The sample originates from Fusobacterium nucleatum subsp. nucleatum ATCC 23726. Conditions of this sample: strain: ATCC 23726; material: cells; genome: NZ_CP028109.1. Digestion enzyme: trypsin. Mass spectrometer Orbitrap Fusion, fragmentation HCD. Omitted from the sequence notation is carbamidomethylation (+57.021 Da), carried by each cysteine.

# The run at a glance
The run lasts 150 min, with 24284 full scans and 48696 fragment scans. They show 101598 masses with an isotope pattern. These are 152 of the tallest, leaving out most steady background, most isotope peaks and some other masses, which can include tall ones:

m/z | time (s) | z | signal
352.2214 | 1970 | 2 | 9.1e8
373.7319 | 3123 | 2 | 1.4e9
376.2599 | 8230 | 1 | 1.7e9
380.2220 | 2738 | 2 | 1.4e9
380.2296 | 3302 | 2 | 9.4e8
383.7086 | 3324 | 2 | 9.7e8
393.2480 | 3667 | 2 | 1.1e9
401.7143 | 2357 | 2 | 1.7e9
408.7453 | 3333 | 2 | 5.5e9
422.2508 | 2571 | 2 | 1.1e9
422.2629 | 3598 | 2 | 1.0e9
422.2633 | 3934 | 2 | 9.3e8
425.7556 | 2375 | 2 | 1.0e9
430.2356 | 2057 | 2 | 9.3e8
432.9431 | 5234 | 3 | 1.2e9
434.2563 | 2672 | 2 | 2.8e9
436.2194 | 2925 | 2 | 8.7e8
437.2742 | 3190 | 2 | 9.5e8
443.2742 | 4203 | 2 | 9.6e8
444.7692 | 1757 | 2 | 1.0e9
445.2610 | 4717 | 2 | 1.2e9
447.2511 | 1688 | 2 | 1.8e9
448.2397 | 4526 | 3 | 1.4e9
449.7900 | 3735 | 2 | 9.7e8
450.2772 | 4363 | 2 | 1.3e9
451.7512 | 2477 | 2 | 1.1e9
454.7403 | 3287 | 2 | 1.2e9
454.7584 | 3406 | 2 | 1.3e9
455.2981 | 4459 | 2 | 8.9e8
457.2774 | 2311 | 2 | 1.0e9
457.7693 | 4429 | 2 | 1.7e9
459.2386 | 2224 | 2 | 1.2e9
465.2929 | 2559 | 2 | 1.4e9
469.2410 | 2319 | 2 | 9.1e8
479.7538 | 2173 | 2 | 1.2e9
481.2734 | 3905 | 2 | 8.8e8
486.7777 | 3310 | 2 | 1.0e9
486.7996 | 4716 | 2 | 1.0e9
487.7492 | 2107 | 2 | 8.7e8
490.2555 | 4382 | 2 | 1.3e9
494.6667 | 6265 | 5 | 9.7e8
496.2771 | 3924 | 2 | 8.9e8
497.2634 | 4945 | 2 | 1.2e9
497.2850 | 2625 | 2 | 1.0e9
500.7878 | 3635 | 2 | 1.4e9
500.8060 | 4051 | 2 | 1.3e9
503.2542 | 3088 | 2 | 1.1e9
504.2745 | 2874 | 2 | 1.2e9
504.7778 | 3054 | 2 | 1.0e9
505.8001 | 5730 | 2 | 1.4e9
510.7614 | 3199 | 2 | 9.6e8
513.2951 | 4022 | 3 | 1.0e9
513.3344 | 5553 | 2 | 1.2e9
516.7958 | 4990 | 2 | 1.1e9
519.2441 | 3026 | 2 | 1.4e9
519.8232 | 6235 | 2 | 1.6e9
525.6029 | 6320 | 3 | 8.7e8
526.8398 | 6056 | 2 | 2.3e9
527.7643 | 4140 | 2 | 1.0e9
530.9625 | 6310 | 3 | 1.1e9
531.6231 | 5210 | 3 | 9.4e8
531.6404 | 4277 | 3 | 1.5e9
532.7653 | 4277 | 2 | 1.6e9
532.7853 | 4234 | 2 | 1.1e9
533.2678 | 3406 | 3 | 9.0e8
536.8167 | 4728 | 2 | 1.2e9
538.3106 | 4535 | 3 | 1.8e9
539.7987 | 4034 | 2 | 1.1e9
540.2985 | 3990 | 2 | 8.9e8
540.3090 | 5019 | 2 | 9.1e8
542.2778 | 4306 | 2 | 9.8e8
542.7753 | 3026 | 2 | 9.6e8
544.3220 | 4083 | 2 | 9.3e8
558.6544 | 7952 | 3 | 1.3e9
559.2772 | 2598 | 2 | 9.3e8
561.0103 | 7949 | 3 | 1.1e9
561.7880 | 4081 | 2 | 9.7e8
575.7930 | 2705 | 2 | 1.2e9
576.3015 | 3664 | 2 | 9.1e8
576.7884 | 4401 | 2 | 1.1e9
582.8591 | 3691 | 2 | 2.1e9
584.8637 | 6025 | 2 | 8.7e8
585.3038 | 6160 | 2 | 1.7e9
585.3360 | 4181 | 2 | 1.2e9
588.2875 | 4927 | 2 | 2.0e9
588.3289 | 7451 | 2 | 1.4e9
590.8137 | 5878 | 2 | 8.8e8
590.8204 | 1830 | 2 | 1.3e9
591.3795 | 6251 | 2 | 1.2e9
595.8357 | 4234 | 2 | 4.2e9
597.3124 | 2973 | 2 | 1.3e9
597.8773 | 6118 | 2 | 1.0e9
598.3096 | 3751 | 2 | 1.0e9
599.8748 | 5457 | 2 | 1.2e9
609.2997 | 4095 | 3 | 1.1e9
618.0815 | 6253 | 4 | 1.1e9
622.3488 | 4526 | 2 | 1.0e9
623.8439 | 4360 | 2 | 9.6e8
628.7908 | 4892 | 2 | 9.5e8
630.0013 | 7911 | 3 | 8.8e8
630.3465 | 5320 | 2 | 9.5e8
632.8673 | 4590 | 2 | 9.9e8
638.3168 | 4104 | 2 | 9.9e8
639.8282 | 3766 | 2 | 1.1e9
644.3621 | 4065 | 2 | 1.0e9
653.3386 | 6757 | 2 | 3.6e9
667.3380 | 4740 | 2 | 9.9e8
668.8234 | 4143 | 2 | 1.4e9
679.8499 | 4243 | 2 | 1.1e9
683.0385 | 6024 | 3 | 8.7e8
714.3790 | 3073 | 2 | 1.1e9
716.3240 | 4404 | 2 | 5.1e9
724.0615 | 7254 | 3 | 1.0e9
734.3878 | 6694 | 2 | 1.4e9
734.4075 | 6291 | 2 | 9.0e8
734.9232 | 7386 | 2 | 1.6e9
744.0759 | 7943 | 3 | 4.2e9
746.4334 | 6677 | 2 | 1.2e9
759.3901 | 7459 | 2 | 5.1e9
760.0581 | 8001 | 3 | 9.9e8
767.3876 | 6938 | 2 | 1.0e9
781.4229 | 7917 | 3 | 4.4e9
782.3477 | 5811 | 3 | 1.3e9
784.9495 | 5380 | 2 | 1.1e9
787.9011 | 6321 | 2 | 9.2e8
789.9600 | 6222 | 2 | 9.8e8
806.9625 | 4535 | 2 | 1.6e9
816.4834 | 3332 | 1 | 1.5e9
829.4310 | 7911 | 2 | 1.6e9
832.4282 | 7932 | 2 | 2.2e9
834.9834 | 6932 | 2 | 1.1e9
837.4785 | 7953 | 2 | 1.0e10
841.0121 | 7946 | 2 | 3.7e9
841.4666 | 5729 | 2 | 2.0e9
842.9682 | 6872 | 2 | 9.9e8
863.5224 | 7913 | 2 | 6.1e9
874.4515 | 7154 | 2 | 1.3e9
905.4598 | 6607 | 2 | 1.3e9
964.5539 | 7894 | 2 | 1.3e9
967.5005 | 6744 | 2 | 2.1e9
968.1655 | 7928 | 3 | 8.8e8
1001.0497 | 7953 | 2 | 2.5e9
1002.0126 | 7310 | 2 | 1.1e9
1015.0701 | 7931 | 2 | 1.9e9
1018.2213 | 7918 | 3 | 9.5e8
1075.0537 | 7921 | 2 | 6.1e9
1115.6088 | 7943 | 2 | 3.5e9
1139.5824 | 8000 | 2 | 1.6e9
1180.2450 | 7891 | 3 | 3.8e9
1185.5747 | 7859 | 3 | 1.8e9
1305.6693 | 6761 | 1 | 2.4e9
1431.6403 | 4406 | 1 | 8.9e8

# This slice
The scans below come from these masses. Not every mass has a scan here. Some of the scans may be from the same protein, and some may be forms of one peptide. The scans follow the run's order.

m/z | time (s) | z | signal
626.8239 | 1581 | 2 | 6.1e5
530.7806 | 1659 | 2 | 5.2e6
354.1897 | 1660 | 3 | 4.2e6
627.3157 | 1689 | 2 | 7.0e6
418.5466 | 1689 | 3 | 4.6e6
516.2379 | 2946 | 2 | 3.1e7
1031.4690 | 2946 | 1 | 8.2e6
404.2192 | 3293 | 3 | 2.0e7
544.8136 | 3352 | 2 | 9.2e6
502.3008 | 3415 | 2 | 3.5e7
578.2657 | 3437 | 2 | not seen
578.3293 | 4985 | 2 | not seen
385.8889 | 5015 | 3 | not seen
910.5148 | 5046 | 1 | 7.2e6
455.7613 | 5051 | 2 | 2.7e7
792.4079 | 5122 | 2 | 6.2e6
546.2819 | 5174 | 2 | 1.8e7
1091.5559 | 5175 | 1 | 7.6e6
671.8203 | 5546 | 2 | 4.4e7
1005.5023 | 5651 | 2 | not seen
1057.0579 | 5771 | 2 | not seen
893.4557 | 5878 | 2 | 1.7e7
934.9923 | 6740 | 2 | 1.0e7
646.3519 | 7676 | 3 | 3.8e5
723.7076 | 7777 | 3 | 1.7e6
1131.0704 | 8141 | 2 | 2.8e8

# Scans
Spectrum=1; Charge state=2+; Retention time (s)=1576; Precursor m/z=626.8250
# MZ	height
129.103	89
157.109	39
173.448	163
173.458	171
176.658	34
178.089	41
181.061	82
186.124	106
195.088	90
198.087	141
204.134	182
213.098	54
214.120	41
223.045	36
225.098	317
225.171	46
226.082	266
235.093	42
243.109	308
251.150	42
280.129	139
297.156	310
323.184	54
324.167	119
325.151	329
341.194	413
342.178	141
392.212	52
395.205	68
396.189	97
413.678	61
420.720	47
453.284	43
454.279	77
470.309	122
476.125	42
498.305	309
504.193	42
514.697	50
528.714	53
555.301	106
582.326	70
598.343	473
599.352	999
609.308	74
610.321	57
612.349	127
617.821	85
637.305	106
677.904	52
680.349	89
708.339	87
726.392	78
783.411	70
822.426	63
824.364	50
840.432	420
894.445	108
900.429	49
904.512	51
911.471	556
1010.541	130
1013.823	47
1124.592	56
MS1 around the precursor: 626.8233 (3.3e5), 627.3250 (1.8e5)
What each peak is: 204.134 (y2) | 341.194 (y3) | 454.279 (y4) | 612.349 (y6) | 726.392 (y7) | 783.411 (y8) | 392.212 (y8²⁺) | 840.432 (y9) | 420.720 (y9²⁺) | 911.471 (y10) | 1010.541 (y11) | 1124.592 (y12) | 243.109 (b2) | 342.178 (b3) | 129.103 (y1-H2O) | 186.124 (y2-H2O) | 323.184 (y3-H2O) | 822.426 (y9-H2O) | 225.098 (b2-H2O) | 226.082 (b2-NH3) | 324.167 (b3-H2O) | 325.151 (b3-NH3) | 395.205 (b4-H2O) | 396.189 (b4-NH3) | 894.445 (b10-H2O) | 617.821 (prec-H2O²⁺) | 195.088 (internal HG) | 214.120 (internal NV) | 251.150 (internal LH)
Candidates:
#1 QNVAGGNGTLHGK | confident

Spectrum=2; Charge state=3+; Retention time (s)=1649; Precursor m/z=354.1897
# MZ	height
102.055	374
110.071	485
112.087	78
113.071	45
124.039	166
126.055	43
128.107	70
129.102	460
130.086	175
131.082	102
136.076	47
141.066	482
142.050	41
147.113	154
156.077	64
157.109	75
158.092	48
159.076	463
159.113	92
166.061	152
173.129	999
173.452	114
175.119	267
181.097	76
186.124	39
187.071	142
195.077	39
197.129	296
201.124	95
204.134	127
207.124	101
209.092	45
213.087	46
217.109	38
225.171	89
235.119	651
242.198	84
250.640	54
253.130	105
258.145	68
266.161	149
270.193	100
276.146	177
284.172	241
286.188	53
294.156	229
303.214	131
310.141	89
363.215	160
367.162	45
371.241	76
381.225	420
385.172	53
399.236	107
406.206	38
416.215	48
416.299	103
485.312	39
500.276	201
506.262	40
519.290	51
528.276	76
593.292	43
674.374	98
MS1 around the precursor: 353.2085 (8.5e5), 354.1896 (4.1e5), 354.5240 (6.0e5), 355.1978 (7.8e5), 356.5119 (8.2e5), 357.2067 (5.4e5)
What each peak is: 147.113 (y1) | 284.172 (y2) | 381.225 (y3) | 674.374 (y6) | 187.071 (b2) | 129.102 (y1-H2O) | 130.086 (y1-NH3) | 266.161 (y2-H2O) | 363.215 (y3-H2O) | 500.276 (y4-H2O) | 159.076 (a2) | 258.145 (internal SIG) | 294.156 (internal GVH) | 102.055 (imm E) | 110.071 (imm H)
Candidates:
#1 GESIGVHPHK | confident

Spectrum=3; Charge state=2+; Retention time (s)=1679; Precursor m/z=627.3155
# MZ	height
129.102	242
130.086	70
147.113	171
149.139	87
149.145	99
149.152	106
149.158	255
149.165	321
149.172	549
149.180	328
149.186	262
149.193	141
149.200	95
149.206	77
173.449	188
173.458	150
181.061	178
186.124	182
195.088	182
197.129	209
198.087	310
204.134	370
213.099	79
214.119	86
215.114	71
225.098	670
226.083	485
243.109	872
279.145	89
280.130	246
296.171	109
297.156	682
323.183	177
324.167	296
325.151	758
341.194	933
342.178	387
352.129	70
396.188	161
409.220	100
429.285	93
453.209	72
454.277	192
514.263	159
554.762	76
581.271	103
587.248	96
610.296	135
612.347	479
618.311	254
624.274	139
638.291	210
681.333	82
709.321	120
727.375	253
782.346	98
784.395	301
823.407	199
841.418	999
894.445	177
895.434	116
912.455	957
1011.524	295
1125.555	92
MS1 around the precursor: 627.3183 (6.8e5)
Relative to scan 1, this peptide measures about 0.98 Da heavier. Shared peaks include that scan's b2, b3, y2, y3, y4 and y6. Moved by the same mass: scan 1's y7 to 727.375, y8 to 784.395, y9 to 841.418, y10 to 912.455, y11 to 1011.524.
What each peak is: 147.113 (y1) | 204.134 (y2) | 341.194 (y3) | 454.277 (y4) | 612.347 (y6) | 727.375 (y7) | 784.395 (y8) | 841.418 (y9) | 912.455 (y10) | 1011.524 (y11) | 243.109 (b2) | 342.178 (b3) | 129.102 (y1-H2O) | 130.086 (y1-NH3) | 186.124 (y2-H2O) | 323.183 (y3-H2O) | 823.407 (y9-H2O) | 894.445 (y10-H2O) | 225.098 (b2-H2O) | 226.083 (b2-NH3) | 324.167 (b3-H2O) | 325.151 (b3-NH3) | 396.188 (b4-NH3) | 453.209 (b5-NH3) | 624.274 (b7-H2O) | 782.346 (b9-H2O) | 895.434 (b10-H2O) | 215.114 (a2) | 618.311 (prec-H2O²⁺) | 195.088 (internal HG) | 214.119 (internal NV) | 409.220 (internal GTLH)
Candidates:
#1 QNVAGGN(+0.98)GTLHGK | confident

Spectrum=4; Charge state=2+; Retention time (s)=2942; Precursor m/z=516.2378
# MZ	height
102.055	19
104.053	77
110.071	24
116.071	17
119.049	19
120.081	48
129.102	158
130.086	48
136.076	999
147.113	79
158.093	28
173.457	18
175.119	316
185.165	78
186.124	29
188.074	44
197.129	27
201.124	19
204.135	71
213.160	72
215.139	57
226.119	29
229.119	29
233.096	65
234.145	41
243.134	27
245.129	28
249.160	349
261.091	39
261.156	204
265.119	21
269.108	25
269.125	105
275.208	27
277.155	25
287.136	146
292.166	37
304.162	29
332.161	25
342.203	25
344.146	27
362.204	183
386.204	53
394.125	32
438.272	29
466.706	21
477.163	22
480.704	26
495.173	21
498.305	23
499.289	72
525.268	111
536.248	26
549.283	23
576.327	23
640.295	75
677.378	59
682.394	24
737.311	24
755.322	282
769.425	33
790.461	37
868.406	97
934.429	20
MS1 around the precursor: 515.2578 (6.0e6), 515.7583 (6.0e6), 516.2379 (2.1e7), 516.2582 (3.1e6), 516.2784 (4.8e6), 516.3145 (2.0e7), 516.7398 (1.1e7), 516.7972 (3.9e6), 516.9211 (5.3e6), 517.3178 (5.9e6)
What each peak is: 147.113 (y1) | 204.135 (y2) | 261.156 (y3) | 362.204 (y4) | 525.268 (y5) | 640.295 (y6) | 755.322 (y7) | 868.406 (y8) | 277.155 (b2) | 129.102 (y1-H2O) | 130.086 (y1-NH3) | 186.124 (y2-H2O) | 737.311 (y7-H2O) | 249.160 (a2) | 201.124 (internal LD-CO) | 229.119 (internal LD) | 265.119 (internal YT) | 344.146 (internal LDD) | 394.125 (internal DDY) | 495.173 (internal DDYT) | 136.076 (imm Y)
Candidates:
#1 YLDDYTGGK | confident

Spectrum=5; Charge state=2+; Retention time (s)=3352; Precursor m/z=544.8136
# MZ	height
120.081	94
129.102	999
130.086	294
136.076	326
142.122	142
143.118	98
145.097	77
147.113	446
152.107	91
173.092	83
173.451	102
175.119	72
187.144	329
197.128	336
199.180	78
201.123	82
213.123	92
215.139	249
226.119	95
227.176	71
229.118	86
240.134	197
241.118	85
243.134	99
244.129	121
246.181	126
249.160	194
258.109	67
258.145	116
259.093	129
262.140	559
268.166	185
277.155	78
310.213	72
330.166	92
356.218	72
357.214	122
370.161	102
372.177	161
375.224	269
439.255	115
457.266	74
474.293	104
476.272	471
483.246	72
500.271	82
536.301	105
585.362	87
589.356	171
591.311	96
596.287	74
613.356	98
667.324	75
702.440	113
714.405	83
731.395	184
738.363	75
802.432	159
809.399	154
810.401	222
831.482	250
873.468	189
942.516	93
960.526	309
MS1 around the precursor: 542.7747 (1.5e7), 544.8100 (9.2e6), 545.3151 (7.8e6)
What each peak is: 147.113 (y1) | 262.140 (y2) | 375.224 (y3) | 476.272 (y4) | 589.356 (y5) | 702.440 (y6) | 831.482 (y7) | 960.526 (y8) | 258.145 (b2) | 500.271 (b4) | 613.356 (b5) | 714.405 (b6) | 942.516 (b8) | 129.102 (y1-H2O) | 130.086 (y1-NH3) | 244.129 (y2-H2O) | 357.214 (y3-H2O) | 240.134 (b2-H2O) | 241.118 (b2-NH3) | 370.161 (b3-NH3) | 483.246 (b4-NH3) | 585.362 (a5) | 536.301 (prec-NH3²⁺) | 330.166 (internal TLD) | 356.218 (internal ELI) | 372.177 (internal EEL) | 457.266 (internal ELIT)
Candidates:
#1 KEELITLDK | confident

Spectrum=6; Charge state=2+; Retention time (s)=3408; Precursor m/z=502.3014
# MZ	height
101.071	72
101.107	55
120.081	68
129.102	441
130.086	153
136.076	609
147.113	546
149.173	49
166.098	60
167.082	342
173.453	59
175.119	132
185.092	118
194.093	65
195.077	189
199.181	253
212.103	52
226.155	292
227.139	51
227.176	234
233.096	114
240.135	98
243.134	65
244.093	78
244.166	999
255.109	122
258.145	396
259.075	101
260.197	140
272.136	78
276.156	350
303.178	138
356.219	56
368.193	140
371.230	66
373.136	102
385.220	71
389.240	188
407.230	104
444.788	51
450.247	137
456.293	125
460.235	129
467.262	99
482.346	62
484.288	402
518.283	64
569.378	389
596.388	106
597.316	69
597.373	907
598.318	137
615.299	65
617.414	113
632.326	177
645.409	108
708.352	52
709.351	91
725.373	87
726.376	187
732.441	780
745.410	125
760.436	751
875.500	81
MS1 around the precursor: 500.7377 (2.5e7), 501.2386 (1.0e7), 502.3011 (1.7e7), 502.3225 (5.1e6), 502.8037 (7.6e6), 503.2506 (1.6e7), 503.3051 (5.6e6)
What each peak is: 147.113 (y1) | 244.166 (y2) | 407.230 (y3) | 444.788 (y7²⁺) | 272.136 (b2) | 385.220 (b3) | 484.288 (b4) | 597.373 (b5) | 760.436 (b6) | 129.102 (y1-H2O) | 130.086 (y1-NH3) | 226.155 (y2-H2O) | 227.139 (y2-NH3) | 255.109 (b2-NH3) | 368.193 (b3-NH3) | 467.262 (b4-NH3) | 456.293 (a4) | 569.378 (a5) | 732.441 (a6) | 482.346 (internal RLVI) | 101.107 (imm K) | 136.076 (imm Y)
Candidates:
#1 DRLVIYPK | confident
Likely interfering peptide: QM(+15.99)QFFGAR, charge 2, m/z 500.74; its peaks: 175.119 (y1) | 303.178 (y3) | 450.247 (y4) | 597.316 (y5) | 725.373 (y6)

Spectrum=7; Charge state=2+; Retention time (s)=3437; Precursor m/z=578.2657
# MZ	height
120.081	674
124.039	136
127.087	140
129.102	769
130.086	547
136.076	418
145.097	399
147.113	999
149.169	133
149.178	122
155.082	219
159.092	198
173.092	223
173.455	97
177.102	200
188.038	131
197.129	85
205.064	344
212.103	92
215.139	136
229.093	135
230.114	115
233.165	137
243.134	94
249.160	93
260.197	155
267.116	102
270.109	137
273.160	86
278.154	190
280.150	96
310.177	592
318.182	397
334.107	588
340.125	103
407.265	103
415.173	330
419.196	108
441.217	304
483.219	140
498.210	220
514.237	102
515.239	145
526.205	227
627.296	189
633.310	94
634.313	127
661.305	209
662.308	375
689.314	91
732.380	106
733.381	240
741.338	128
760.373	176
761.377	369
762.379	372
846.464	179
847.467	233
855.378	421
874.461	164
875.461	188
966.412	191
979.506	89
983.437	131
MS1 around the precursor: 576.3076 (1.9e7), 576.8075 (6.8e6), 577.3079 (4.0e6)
What each peak is: 147.113 (y1) | 310.177 (y2) | 441.217 (y3) | 627.296 (y4) | 741.338 (y5) | 855.378 (y6) | 983.437 (y7) | 173.092 (b2) | 129.102 (y1-H2O) | 130.086 (y1-NH3) | 966.412 (y7-NH3) | 155.082 (b2-H2O) | 145.097 (a2) | 415.173 (internal NNW) | 136.076 (imm Y) | 159.092 (imm W)
Candidates:
#1 ATQNNWMYK | confident

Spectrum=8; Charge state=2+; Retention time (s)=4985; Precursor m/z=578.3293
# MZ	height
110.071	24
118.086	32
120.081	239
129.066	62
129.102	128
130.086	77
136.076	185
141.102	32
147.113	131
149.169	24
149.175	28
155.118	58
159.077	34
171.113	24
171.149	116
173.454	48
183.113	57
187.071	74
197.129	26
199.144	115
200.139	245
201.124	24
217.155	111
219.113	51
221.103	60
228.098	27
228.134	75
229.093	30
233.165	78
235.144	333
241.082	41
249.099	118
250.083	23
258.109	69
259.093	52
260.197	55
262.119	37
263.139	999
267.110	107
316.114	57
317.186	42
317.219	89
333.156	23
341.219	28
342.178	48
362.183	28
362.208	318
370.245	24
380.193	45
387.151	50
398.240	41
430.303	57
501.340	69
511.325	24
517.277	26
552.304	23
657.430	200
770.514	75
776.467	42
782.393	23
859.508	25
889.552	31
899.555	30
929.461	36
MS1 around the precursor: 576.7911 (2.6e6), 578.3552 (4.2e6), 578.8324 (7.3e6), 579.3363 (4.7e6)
What each peak is: 147.113 (y1) | 260.197 (y2) | 776.467 (y7) | 889.552 (y8) | 267.110 (b2) | 380.193 (b3) | 129.102 (y1-H2O) | 130.086 (y1-NH3) | 249.099 (b2-H2O) | 362.183 (b3-H2O) | 110.071 (imm H) | 120.081 (imm F)
Candidates:
#1 EHLAIFNAIK | fairly confident
Likely interfering peptide: AGEEIGVALGIK, charge 2, m/z 578.83; its peaks: 129.066 (b2) | 258.109 (b3) | 317.219 (y3) | 387.151 (b4) | 430.303 (y4) | 501.340 (y5) | 657.430 (y7) | 770.514 (y8) | 899.555 (y9)

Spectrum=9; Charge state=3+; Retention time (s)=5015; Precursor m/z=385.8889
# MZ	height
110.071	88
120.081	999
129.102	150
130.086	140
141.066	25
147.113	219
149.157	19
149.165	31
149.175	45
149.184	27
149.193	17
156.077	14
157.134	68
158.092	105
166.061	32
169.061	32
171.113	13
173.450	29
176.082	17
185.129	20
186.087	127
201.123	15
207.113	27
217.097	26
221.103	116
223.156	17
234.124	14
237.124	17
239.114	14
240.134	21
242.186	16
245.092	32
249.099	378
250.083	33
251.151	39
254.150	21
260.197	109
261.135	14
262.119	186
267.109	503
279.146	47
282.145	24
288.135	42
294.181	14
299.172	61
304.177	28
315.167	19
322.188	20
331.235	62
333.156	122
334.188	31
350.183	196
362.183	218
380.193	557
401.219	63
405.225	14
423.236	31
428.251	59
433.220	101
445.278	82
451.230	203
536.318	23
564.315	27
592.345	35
Same neutral mass as scan 8, in a different charge state. Recurring here: scan 8's b2, b3, y1 and y2.
What each peak is: 147.113 (y1) | 260.197 (y2) | 331.235 (y3) | 445.278 (y4) | 592.345 (y5) | 267.109 (b2) | 380.193 (b3) | 451.230 (b4) | 564.315 (b5) | 129.102 (y1-H2O) | 130.086 (y1-NH3) | 242.186 (y2-H2O) | 428.251 (y4-NH3) | 249.099 (b2-H2O) | 362.183 (b3-H2O) | 433.220 (b4-H2O) | 239.114 (a2) | 423.236 (a4) | 536.318 (a5) | 157.134 (internal LA-CO) | 158.092 (internal NA-CO) | 185.129 (internal LA) | 186.087 (internal NA) | 223.156 (internal HL-CO) | 234.124 (internal FN-CO) | 251.151 (internal HL) | 262.119 (internal FN) | 299.172 (internal NAI) | 322.188 (internal HLA) | 333.156 (internal FNA) | 110.071 (imm H) | 120.081 (imm F)
Candidates:
#1 EHLAIFNAIK | confident

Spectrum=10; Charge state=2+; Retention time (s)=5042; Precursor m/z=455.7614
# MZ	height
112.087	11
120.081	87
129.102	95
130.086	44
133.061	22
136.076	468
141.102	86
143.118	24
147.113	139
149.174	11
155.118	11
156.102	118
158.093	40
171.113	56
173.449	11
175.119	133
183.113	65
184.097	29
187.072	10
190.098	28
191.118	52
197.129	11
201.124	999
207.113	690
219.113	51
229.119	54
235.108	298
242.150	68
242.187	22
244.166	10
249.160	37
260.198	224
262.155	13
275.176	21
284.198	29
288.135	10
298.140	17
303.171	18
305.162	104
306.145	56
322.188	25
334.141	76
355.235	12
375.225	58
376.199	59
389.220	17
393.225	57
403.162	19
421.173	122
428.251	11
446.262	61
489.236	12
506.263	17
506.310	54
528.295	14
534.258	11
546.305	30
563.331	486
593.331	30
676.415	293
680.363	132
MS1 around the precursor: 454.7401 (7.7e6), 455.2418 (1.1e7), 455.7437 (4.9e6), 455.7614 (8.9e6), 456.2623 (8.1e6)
What each peak is: 175.119 (y1) | 322.188 (y2) | 393.225 (y3) | 506.310 (y4) | 563.331 (y5) | 676.415 (y6) | 235.108 (b2) | 158.093 (y1-NH3) | 305.162 (y2-NH3) | 376.199 (y3-NH3) | 546.305 (y5-NH3) | 207.113 (a2) | 143.118 (internal IG-CO) | 171.113 (internal IG) | 191.118 (internal AF-CO) | 219.113 (internal AF) | 242.150 (internal GLA) | 284.198 (internal IGL) | 355.235 (internal IGLA) | 389.220 (internal GLAF) | 112.087 (imm R-NH3) | 120.081 (imm F) | 136.076 (imm Y)
Candidates:
#1 AYIGLAFR | confident
Likely interfering peptide: DISFADLK, charge 2, m/z 454.74; its peaks: 147.113 (y1) | 229.119 (b2) | 260.198 (y2) | 375.225 (y3) | 446.262 (y4) | 534.258 (b5) | 593.331 (y5) | 680.363 (y6)

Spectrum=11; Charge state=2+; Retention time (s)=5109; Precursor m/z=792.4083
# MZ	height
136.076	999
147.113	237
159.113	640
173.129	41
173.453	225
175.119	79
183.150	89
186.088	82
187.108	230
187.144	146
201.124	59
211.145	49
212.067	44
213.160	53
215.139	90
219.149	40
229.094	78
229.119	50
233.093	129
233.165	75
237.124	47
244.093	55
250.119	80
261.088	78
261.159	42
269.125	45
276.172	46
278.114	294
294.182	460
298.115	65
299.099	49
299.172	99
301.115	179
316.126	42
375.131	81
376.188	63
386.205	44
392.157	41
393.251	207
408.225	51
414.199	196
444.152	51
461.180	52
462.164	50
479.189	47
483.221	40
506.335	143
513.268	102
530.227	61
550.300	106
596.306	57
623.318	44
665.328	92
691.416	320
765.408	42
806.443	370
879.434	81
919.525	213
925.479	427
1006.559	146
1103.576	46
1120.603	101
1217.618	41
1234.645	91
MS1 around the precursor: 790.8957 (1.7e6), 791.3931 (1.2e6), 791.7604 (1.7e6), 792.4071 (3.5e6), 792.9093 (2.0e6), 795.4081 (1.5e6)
What each peak is: 147.113 (y1) | 294.182 (y2) | 393.251 (y3) | 506.335 (y4) | 691.416 (y6) | 806.443 (y7) | 919.525 (y8) | 1006.559 (y9) | 1120.603 (y10) | 1234.645 (y11) | 187.108 (b2) | 276.172 (y2-H2O) | 1103.576 (y10-NH3) | 1217.618 (y11-NH3) | 159.113 (a2) | 173.129 (internal SI-CO) | 186.088 (internal GQ) | 201.124 (internal SI) | 213.160 (internal LV) | 229.094 (internal NN) | 229.119 (internal ID) | 250.119 (internal YN-CO) | 278.114 (internal YN) | 298.115 (internal NNS-H2O) | 299.172 (internal GQL) | 301.115 (internal DGQ) | 316.126 (internal NNS) | 392.157 (internal YNN) | 414.199 (internal IDGQ) | 479.189 (internal YNNS) | 136.076 (imm Y)
Candidates:
#1 SVYNNSIDGQLVFK | confident

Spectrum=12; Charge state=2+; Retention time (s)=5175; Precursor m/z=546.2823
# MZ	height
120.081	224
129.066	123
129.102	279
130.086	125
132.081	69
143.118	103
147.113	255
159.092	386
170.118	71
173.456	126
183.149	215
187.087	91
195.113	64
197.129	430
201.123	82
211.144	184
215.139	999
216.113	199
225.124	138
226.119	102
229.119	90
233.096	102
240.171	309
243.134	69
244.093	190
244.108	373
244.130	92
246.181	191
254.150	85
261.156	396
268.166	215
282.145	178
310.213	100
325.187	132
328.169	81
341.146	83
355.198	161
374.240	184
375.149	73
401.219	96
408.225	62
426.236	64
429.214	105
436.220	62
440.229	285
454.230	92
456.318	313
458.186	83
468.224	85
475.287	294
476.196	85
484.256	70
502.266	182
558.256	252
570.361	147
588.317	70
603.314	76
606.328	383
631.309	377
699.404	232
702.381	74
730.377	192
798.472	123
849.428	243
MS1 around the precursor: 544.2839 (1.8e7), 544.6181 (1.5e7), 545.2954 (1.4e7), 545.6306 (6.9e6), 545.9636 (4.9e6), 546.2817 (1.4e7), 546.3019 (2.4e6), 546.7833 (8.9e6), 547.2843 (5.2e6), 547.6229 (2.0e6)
What each peak is: 147.113 (y1) | 261.156 (y2) | 374.240 (y3) | 475.287 (y4) | 606.328 (y5) | 849.428 (y7) | 243.134 (b2) | 129.102 (y1-H2O) | 130.086 (y1-NH3) | 244.130 (y2-NH3) | 588.317 (y5-H2O) | 225.124 (b2-H2O) | 282.145 (b3-H2O) | 468.224 (b4-H2O) | 215.139 (a2) | 375.149 (internal GWM) | 476.196 (internal GWMT) | 159.092 (imm W)
Candidates:
#1 EIGWMTLNK | confident

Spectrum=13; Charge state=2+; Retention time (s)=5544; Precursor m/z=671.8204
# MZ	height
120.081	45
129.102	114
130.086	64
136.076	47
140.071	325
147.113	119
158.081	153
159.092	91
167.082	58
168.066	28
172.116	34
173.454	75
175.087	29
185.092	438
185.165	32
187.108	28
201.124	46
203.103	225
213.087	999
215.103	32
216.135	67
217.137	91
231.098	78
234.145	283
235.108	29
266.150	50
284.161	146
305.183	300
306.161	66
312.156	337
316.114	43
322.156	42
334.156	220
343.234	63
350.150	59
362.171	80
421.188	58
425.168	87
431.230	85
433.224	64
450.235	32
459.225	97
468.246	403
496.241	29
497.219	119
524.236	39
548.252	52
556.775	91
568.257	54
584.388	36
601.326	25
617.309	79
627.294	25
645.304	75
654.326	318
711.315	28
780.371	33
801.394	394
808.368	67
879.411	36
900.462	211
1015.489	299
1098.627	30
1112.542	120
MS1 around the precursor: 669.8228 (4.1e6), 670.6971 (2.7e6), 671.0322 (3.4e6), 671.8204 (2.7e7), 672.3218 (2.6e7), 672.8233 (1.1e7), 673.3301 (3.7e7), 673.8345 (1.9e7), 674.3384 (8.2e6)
What each peak is: 147.113 (y1) | 234.145 (y2) | 305.183 (y3) | 468.246 (y4) | 654.326 (y5) | 801.394 (y6) | 900.462 (y7) | 1015.489 (y8) | 1112.542 (y9) | 556.775 (y9²⁺) | 231.098 (b2) | 129.102 (y1-H2O) | 130.086 (y1-NH3) | 216.135 (y2-H2O) | 450.235 (y4-H2O) | 213.087 (b2-H2O) | 425.168 (b4-H2O) | 524.236 (b5-H2O) | 203.103 (a2) | 187.108 (internal DV-CO) | 215.103 (internal DV) | 235.108 (internal YA) | 306.161 (internal FW-CO) | 312.156 (internal PDV) | 322.156 (internal WY-CO) | 334.156 (internal FW) | 350.150 (internal WY) | 362.171 (internal DVF) | 421.188 (internal WYA) | 433.224 (internal VFW) | 459.225 (internal PDVF) | 497.219 (internal FWY) | 548.252 (internal DVFW) | 568.257 (internal FWYA) | 645.304 (internal PDVFW) | 808.368 (internal PDVFWY) | 120.081 (imm F) | 136.076 (imm Y) | 159.092 (imm W)
Candidates:
#1 ETPDVFWYASK | confident

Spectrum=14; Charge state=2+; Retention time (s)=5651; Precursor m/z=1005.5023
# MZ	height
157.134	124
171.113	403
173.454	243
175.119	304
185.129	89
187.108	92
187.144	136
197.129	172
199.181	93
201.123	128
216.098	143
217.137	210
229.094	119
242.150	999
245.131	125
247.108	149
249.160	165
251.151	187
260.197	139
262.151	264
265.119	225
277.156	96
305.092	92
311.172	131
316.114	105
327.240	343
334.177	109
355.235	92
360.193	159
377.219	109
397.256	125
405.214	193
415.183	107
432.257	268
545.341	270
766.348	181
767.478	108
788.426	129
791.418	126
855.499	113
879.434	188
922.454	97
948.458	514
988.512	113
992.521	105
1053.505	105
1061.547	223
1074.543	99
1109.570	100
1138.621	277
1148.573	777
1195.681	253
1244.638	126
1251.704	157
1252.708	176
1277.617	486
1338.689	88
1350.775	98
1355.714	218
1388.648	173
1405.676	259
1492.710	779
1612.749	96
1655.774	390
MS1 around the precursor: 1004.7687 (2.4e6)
What each peak is: 175.119 (y1) | 262.151 (y2) | 432.257 (y4) | 545.341 (y5) | 788.426 (y7) | 948.458 (y8) | 1061.547 (y9) | 1148.573 (y10) | 1277.617 (y11) | 1405.676 (y12) | 1492.710 (y13) | 1655.774 (y14) | 171.113 (b2) | 242.150 (b3) | 355.235 (b4) | 1388.648 (y12-NH3) | 327.240 (a4) | 157.134 (internal AI-CO) | 185.129 (internal AI) | 201.123 (internal SI) | 216.098 (internal SQ) | 249.160 (internal IY-CO) | 277.156 (internal IY) | 405.214 (internal GAIY)
Candidates:
#1 IGAIYSQESICNELGISR | confident

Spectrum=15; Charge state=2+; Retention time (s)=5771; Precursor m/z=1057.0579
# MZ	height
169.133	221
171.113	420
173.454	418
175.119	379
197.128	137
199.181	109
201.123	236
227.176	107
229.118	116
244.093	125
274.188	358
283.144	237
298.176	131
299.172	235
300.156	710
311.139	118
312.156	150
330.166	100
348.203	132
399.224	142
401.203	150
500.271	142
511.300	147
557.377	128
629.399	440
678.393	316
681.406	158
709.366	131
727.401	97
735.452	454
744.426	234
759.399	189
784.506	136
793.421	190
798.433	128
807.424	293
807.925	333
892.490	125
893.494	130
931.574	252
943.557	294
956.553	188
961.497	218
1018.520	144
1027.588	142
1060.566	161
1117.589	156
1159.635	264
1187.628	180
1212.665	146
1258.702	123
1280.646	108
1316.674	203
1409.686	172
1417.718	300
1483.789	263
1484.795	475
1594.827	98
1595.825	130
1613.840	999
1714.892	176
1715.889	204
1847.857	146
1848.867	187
What each peak is: 175.119 (y1) | 274.188 (y2) | 629.399 (y5) | 744.426 (y6) | 943.557 (y8) | 1187.628 (y10) | 1316.674 (y11) | 1417.718 (y12) | 709.366 (y12²⁺) | 1613.840 (y14) | 807.424 (y14²⁺) | 1714.892 (y15) | 171.113 (b2) | 300.156 (b3) | 399.224 (b4) | 500.271 (b5) | 727.401 (y6-NH3) | 1595.825 (y14-H2O) | 169.133 (internal PV-CO) | 197.128 (internal PV) | 199.181 (internal IL-CO) | 201.123 (internal VT) | 227.176 (internal IL) | 229.118 (internal EV) | 298.176 (internal VTP) | 312.156 (internal EVT-H2O) | 330.166 (internal EVT) | 807.925 (y14²⁺ isotope) | 1715.889 (y15 isotope)
Candidates:
#1 GIEVTPVTEEDAKDILEVR | confident

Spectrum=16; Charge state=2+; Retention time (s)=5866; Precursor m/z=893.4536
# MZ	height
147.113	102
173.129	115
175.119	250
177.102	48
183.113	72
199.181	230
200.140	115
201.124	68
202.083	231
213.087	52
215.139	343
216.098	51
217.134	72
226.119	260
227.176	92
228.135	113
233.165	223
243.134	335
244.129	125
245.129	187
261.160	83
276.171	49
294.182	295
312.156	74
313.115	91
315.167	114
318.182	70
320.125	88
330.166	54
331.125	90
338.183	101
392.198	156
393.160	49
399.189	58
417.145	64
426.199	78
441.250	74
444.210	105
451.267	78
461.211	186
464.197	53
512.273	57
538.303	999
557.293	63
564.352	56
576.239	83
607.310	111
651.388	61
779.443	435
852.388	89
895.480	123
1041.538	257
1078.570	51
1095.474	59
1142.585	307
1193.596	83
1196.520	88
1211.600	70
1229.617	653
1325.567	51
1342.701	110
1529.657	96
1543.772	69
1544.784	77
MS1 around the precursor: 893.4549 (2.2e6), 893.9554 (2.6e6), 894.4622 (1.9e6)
What each peak is: 175.119 (y1) | 338.183 (y2) | 451.267 (y3) | 564.352 (y4) | 779.443 (y6) | 1041.538 (y8) | 1142.585 (y9) | 1229.617 (y10) | 1342.701 (y11) | 1543.772 (y13) | 243.134 (b2) | 330.166 (b3) | 444.210 (b4) | 557.293 (b5) | 1211.600 (y10-H2O) | 312.156 (b3-H2O) | 426.199 (b4-H2O) | 215.139 (a2) | 313.115 (internal ESN-H2O) | 315.167 (internal SNL) | 331.125 (internal ESN) | 1544.784 (y13 isotope)
Candidates:
#1 LESNLSTFDSQLLYR | confident

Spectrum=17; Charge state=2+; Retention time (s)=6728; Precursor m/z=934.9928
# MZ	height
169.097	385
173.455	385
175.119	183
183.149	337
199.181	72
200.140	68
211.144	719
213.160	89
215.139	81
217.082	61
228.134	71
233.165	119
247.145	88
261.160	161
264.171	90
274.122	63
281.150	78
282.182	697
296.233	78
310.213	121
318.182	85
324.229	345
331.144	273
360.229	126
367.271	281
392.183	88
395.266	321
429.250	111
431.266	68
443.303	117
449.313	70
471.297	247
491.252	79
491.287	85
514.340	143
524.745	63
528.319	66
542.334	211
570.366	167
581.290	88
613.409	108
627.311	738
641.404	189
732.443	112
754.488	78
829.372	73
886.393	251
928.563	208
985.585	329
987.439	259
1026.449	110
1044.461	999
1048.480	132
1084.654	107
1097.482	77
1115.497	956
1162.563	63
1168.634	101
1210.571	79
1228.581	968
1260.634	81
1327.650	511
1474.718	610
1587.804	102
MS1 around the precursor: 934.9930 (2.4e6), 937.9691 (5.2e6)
What each peak is: 175.119 (y1) | 627.311 (y5) | 829.372 (y7) | 886.393 (y8) | 987.439 (y9) | 1044.461 (y10) | 1115.497 (y11) | 1228.581 (y12) | 1327.650 (y13) | 1474.718 (y14) | 1587.804 (y15) | 169.097 (b2) | 282.182 (b3) | 395.266 (b4) | 542.334 (b5) | 641.404 (b6) | 754.488 (b7) | 1026.449 (y10-H2O) | 1097.482 (y11-H2O) | 1210.571 (y12-H2O) | 264.171 (b3-H2O) | 367.271 (a4) | 514.340 (a5) | 613.409 (a6) | 183.149 (internal PL-CO) | 211.144 (internal PL) | 213.160 (internal VL) | 233.165 (internal IF-CO) | 247.145 (internal FV) | 261.160 (internal IF) | 324.229 (internal PLI) | 360.229 (internal IFV) | 431.266 (internal FVLA) | 471.297 (internal PLIF) | 570.366 (internal PLIFV)
Candidates:
#1 APLIFVLAGTGSDYSTTR | confident

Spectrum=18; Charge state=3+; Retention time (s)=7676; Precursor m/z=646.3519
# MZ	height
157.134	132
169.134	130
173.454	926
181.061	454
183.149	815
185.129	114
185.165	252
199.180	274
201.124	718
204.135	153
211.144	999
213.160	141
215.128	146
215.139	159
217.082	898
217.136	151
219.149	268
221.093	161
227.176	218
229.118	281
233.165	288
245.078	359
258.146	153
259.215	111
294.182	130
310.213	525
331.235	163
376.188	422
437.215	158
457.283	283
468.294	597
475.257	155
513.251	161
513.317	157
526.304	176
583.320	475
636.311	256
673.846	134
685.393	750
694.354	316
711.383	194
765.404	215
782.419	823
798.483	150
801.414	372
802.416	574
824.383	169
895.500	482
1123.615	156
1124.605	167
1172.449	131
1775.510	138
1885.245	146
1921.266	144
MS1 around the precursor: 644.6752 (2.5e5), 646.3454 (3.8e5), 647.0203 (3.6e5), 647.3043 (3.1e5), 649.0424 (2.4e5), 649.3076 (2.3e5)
What each peak is: 331.235 (y3) | 468.294 (y4) | 583.320 (y5) | 711.383 (y6) | 782.419 (y7) | 895.500 (y8) | 1123.615 (y10) | 245.078 (b2) | 694.354 (y6-NH3) | 217.082 (a2) | 310.213 (internal PLV) | 376.188 (internal FLD) | 437.215 (internal N(+0.98)HAL) | 457.283 (internal PLVF) | 475.257 (internal VFLD) | 685.393 (internal PLVFLD)
Candidates:
#1 DEPLVFLDIIAQN(+0.98)HALK | confident

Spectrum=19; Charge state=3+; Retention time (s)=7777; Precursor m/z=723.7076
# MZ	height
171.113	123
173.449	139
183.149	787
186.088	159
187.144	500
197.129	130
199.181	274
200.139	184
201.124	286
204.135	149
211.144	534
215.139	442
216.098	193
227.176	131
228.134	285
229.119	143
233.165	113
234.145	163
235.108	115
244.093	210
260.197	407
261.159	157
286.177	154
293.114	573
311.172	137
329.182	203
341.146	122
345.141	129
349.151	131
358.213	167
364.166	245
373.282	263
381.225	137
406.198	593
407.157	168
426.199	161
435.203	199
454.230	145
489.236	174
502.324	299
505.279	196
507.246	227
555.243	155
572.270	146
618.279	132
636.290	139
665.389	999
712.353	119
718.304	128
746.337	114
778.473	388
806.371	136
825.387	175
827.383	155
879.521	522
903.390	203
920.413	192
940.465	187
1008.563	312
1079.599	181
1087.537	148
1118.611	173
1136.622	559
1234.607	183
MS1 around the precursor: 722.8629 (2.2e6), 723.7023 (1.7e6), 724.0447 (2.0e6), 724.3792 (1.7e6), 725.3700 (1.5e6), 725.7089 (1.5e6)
What each peak is: 260.197 (y2) | 373.282 (y3) | 187.144 (y3²⁺) | 502.324 (y4) | 665.389 (y5) | 778.473 (y6) | 879.521 (y7) | 1008.563 (y8) | 1079.599 (y9) | 1136.622 (y10) | 228.134 (b3) | 329.182 (b4) | 572.270 (b6) | 806.371 (b8) | 920.413 (b9) | 381.225 (y6-NH3²⁺) | 1118.611 (y10-H2O) | 311.172 (b4-H2O) | 426.199 (b5-NH3) | 555.243 (b6-NH3) | 718.304 (b7-NH3) | 903.390 (b9-NH3) | 200.139 (a3) | 171.113 (internal GL) | 186.088 (internal AN) | 197.129 (internal LT-H2O) | 199.181 (internal II-CO) | 215.139 (internal LT) | 216.098 (internal TN) | 227.176 (internal II) | 235.108 (internal YA) | 244.093 (internal NE) | 293.114 (internal EY) | 345.141 (internal TNE) | 349.151 (internal YAN) | 406.198 (internal IYE) | 407.157 (internal NEY) | 507.246 (internal ETIY)
Candidates:
#1 GGLTNEYANIGAETIYEIIK | confident

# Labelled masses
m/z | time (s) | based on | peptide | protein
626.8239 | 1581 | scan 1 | QNVAGGNGTLHGK | pmi
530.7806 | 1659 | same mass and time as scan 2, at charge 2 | GESIGVHPHK | pmi
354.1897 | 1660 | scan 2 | GESIGVHPHK | pmi
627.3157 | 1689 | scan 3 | QNVAGGN(+0.98)GTLHGK | pmi
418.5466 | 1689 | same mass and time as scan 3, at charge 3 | QNVAGGN(+0.98)GTLHGK | pmi
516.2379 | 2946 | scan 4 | YLDDYTGGK | Serine/threonine protein kinase (D5RFX9)
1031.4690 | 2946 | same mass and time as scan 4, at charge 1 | YLDDYTGGK | Serine/threonine protein kinase (D5RFX9)
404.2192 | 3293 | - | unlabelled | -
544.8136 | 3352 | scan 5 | KEELITLDK | pmi
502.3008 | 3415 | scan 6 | DRLVIYPK | Serine/threonine protein kinase (D5RFX9)
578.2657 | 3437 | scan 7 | ATQNNWMYK | FCD domain protein (D5REB9)
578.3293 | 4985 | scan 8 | EHLAIFNAIK | FCD domain protein (D5REB9)
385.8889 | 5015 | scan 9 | EHLAIFNAIK | FCD domain protein (D5REB9)
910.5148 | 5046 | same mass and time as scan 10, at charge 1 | AYIGLAFR | Serine/threonine protein kinase (D5RFX9)
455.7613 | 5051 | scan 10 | AYIGLAFR | Serine/threonine protein kinase (D5RFX9)
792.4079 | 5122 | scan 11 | SVYNNSIDGQLVFK | FCD domain protein (D5REB9)
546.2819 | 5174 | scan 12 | EIGWMTLNK | pmi
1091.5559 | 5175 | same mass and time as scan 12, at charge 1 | EIGWMTLNK | pmi
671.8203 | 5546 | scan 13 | ETPDVFWYASK | Serine/threonine protein kinase (D5RFX9)
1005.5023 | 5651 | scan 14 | IGAIYSQESICNELGISR | FCD domain protein (D5REB9)
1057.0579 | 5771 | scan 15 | GIEVTPVTEEDAKDILEVR | FCD domain protein (D5REB9)
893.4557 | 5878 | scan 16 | LESNLSTFDSQLLYR | FCD domain protein (D5REB9)
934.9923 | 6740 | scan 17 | APLIFVLAGTGSDYSTTR | Serine/threonine protein kinase (D5RFX9)
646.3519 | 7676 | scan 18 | DEPLVFLDIIAQN(+0.98)HALK | pmi
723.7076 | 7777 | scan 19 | GGLTNEYANIGAETIYEIIK | Serine/threonine protein kinase (D5RFX9)
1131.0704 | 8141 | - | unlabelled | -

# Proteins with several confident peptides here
- Scans 1, 2, 3, 5, 12 and 18: 5 peptides of Cupin domain protein (pmi, D5RFS1). These scans cover residues 35-56, 72-90 and 136-152 of its 155 residues.
- Scans 4, 6, 10, 13, 17 and 19: 6 peptides of Serine/threonine protein kinase (HMPREF0397_2114, D5RFX9). These scans cover residues 62-72, 85-102, 217-225, 242-261, 272-279 and 391-398 of its 427 residues.
- Scans 7, 8, 9, 11, 14, 15 and 16: 6 peptides of FCD domain protein (HMPREF0397_1554, D5REB9). These scans cover residues 37-54, 77-95, 125-139, 151-159 and 175-198 of its 235 residues.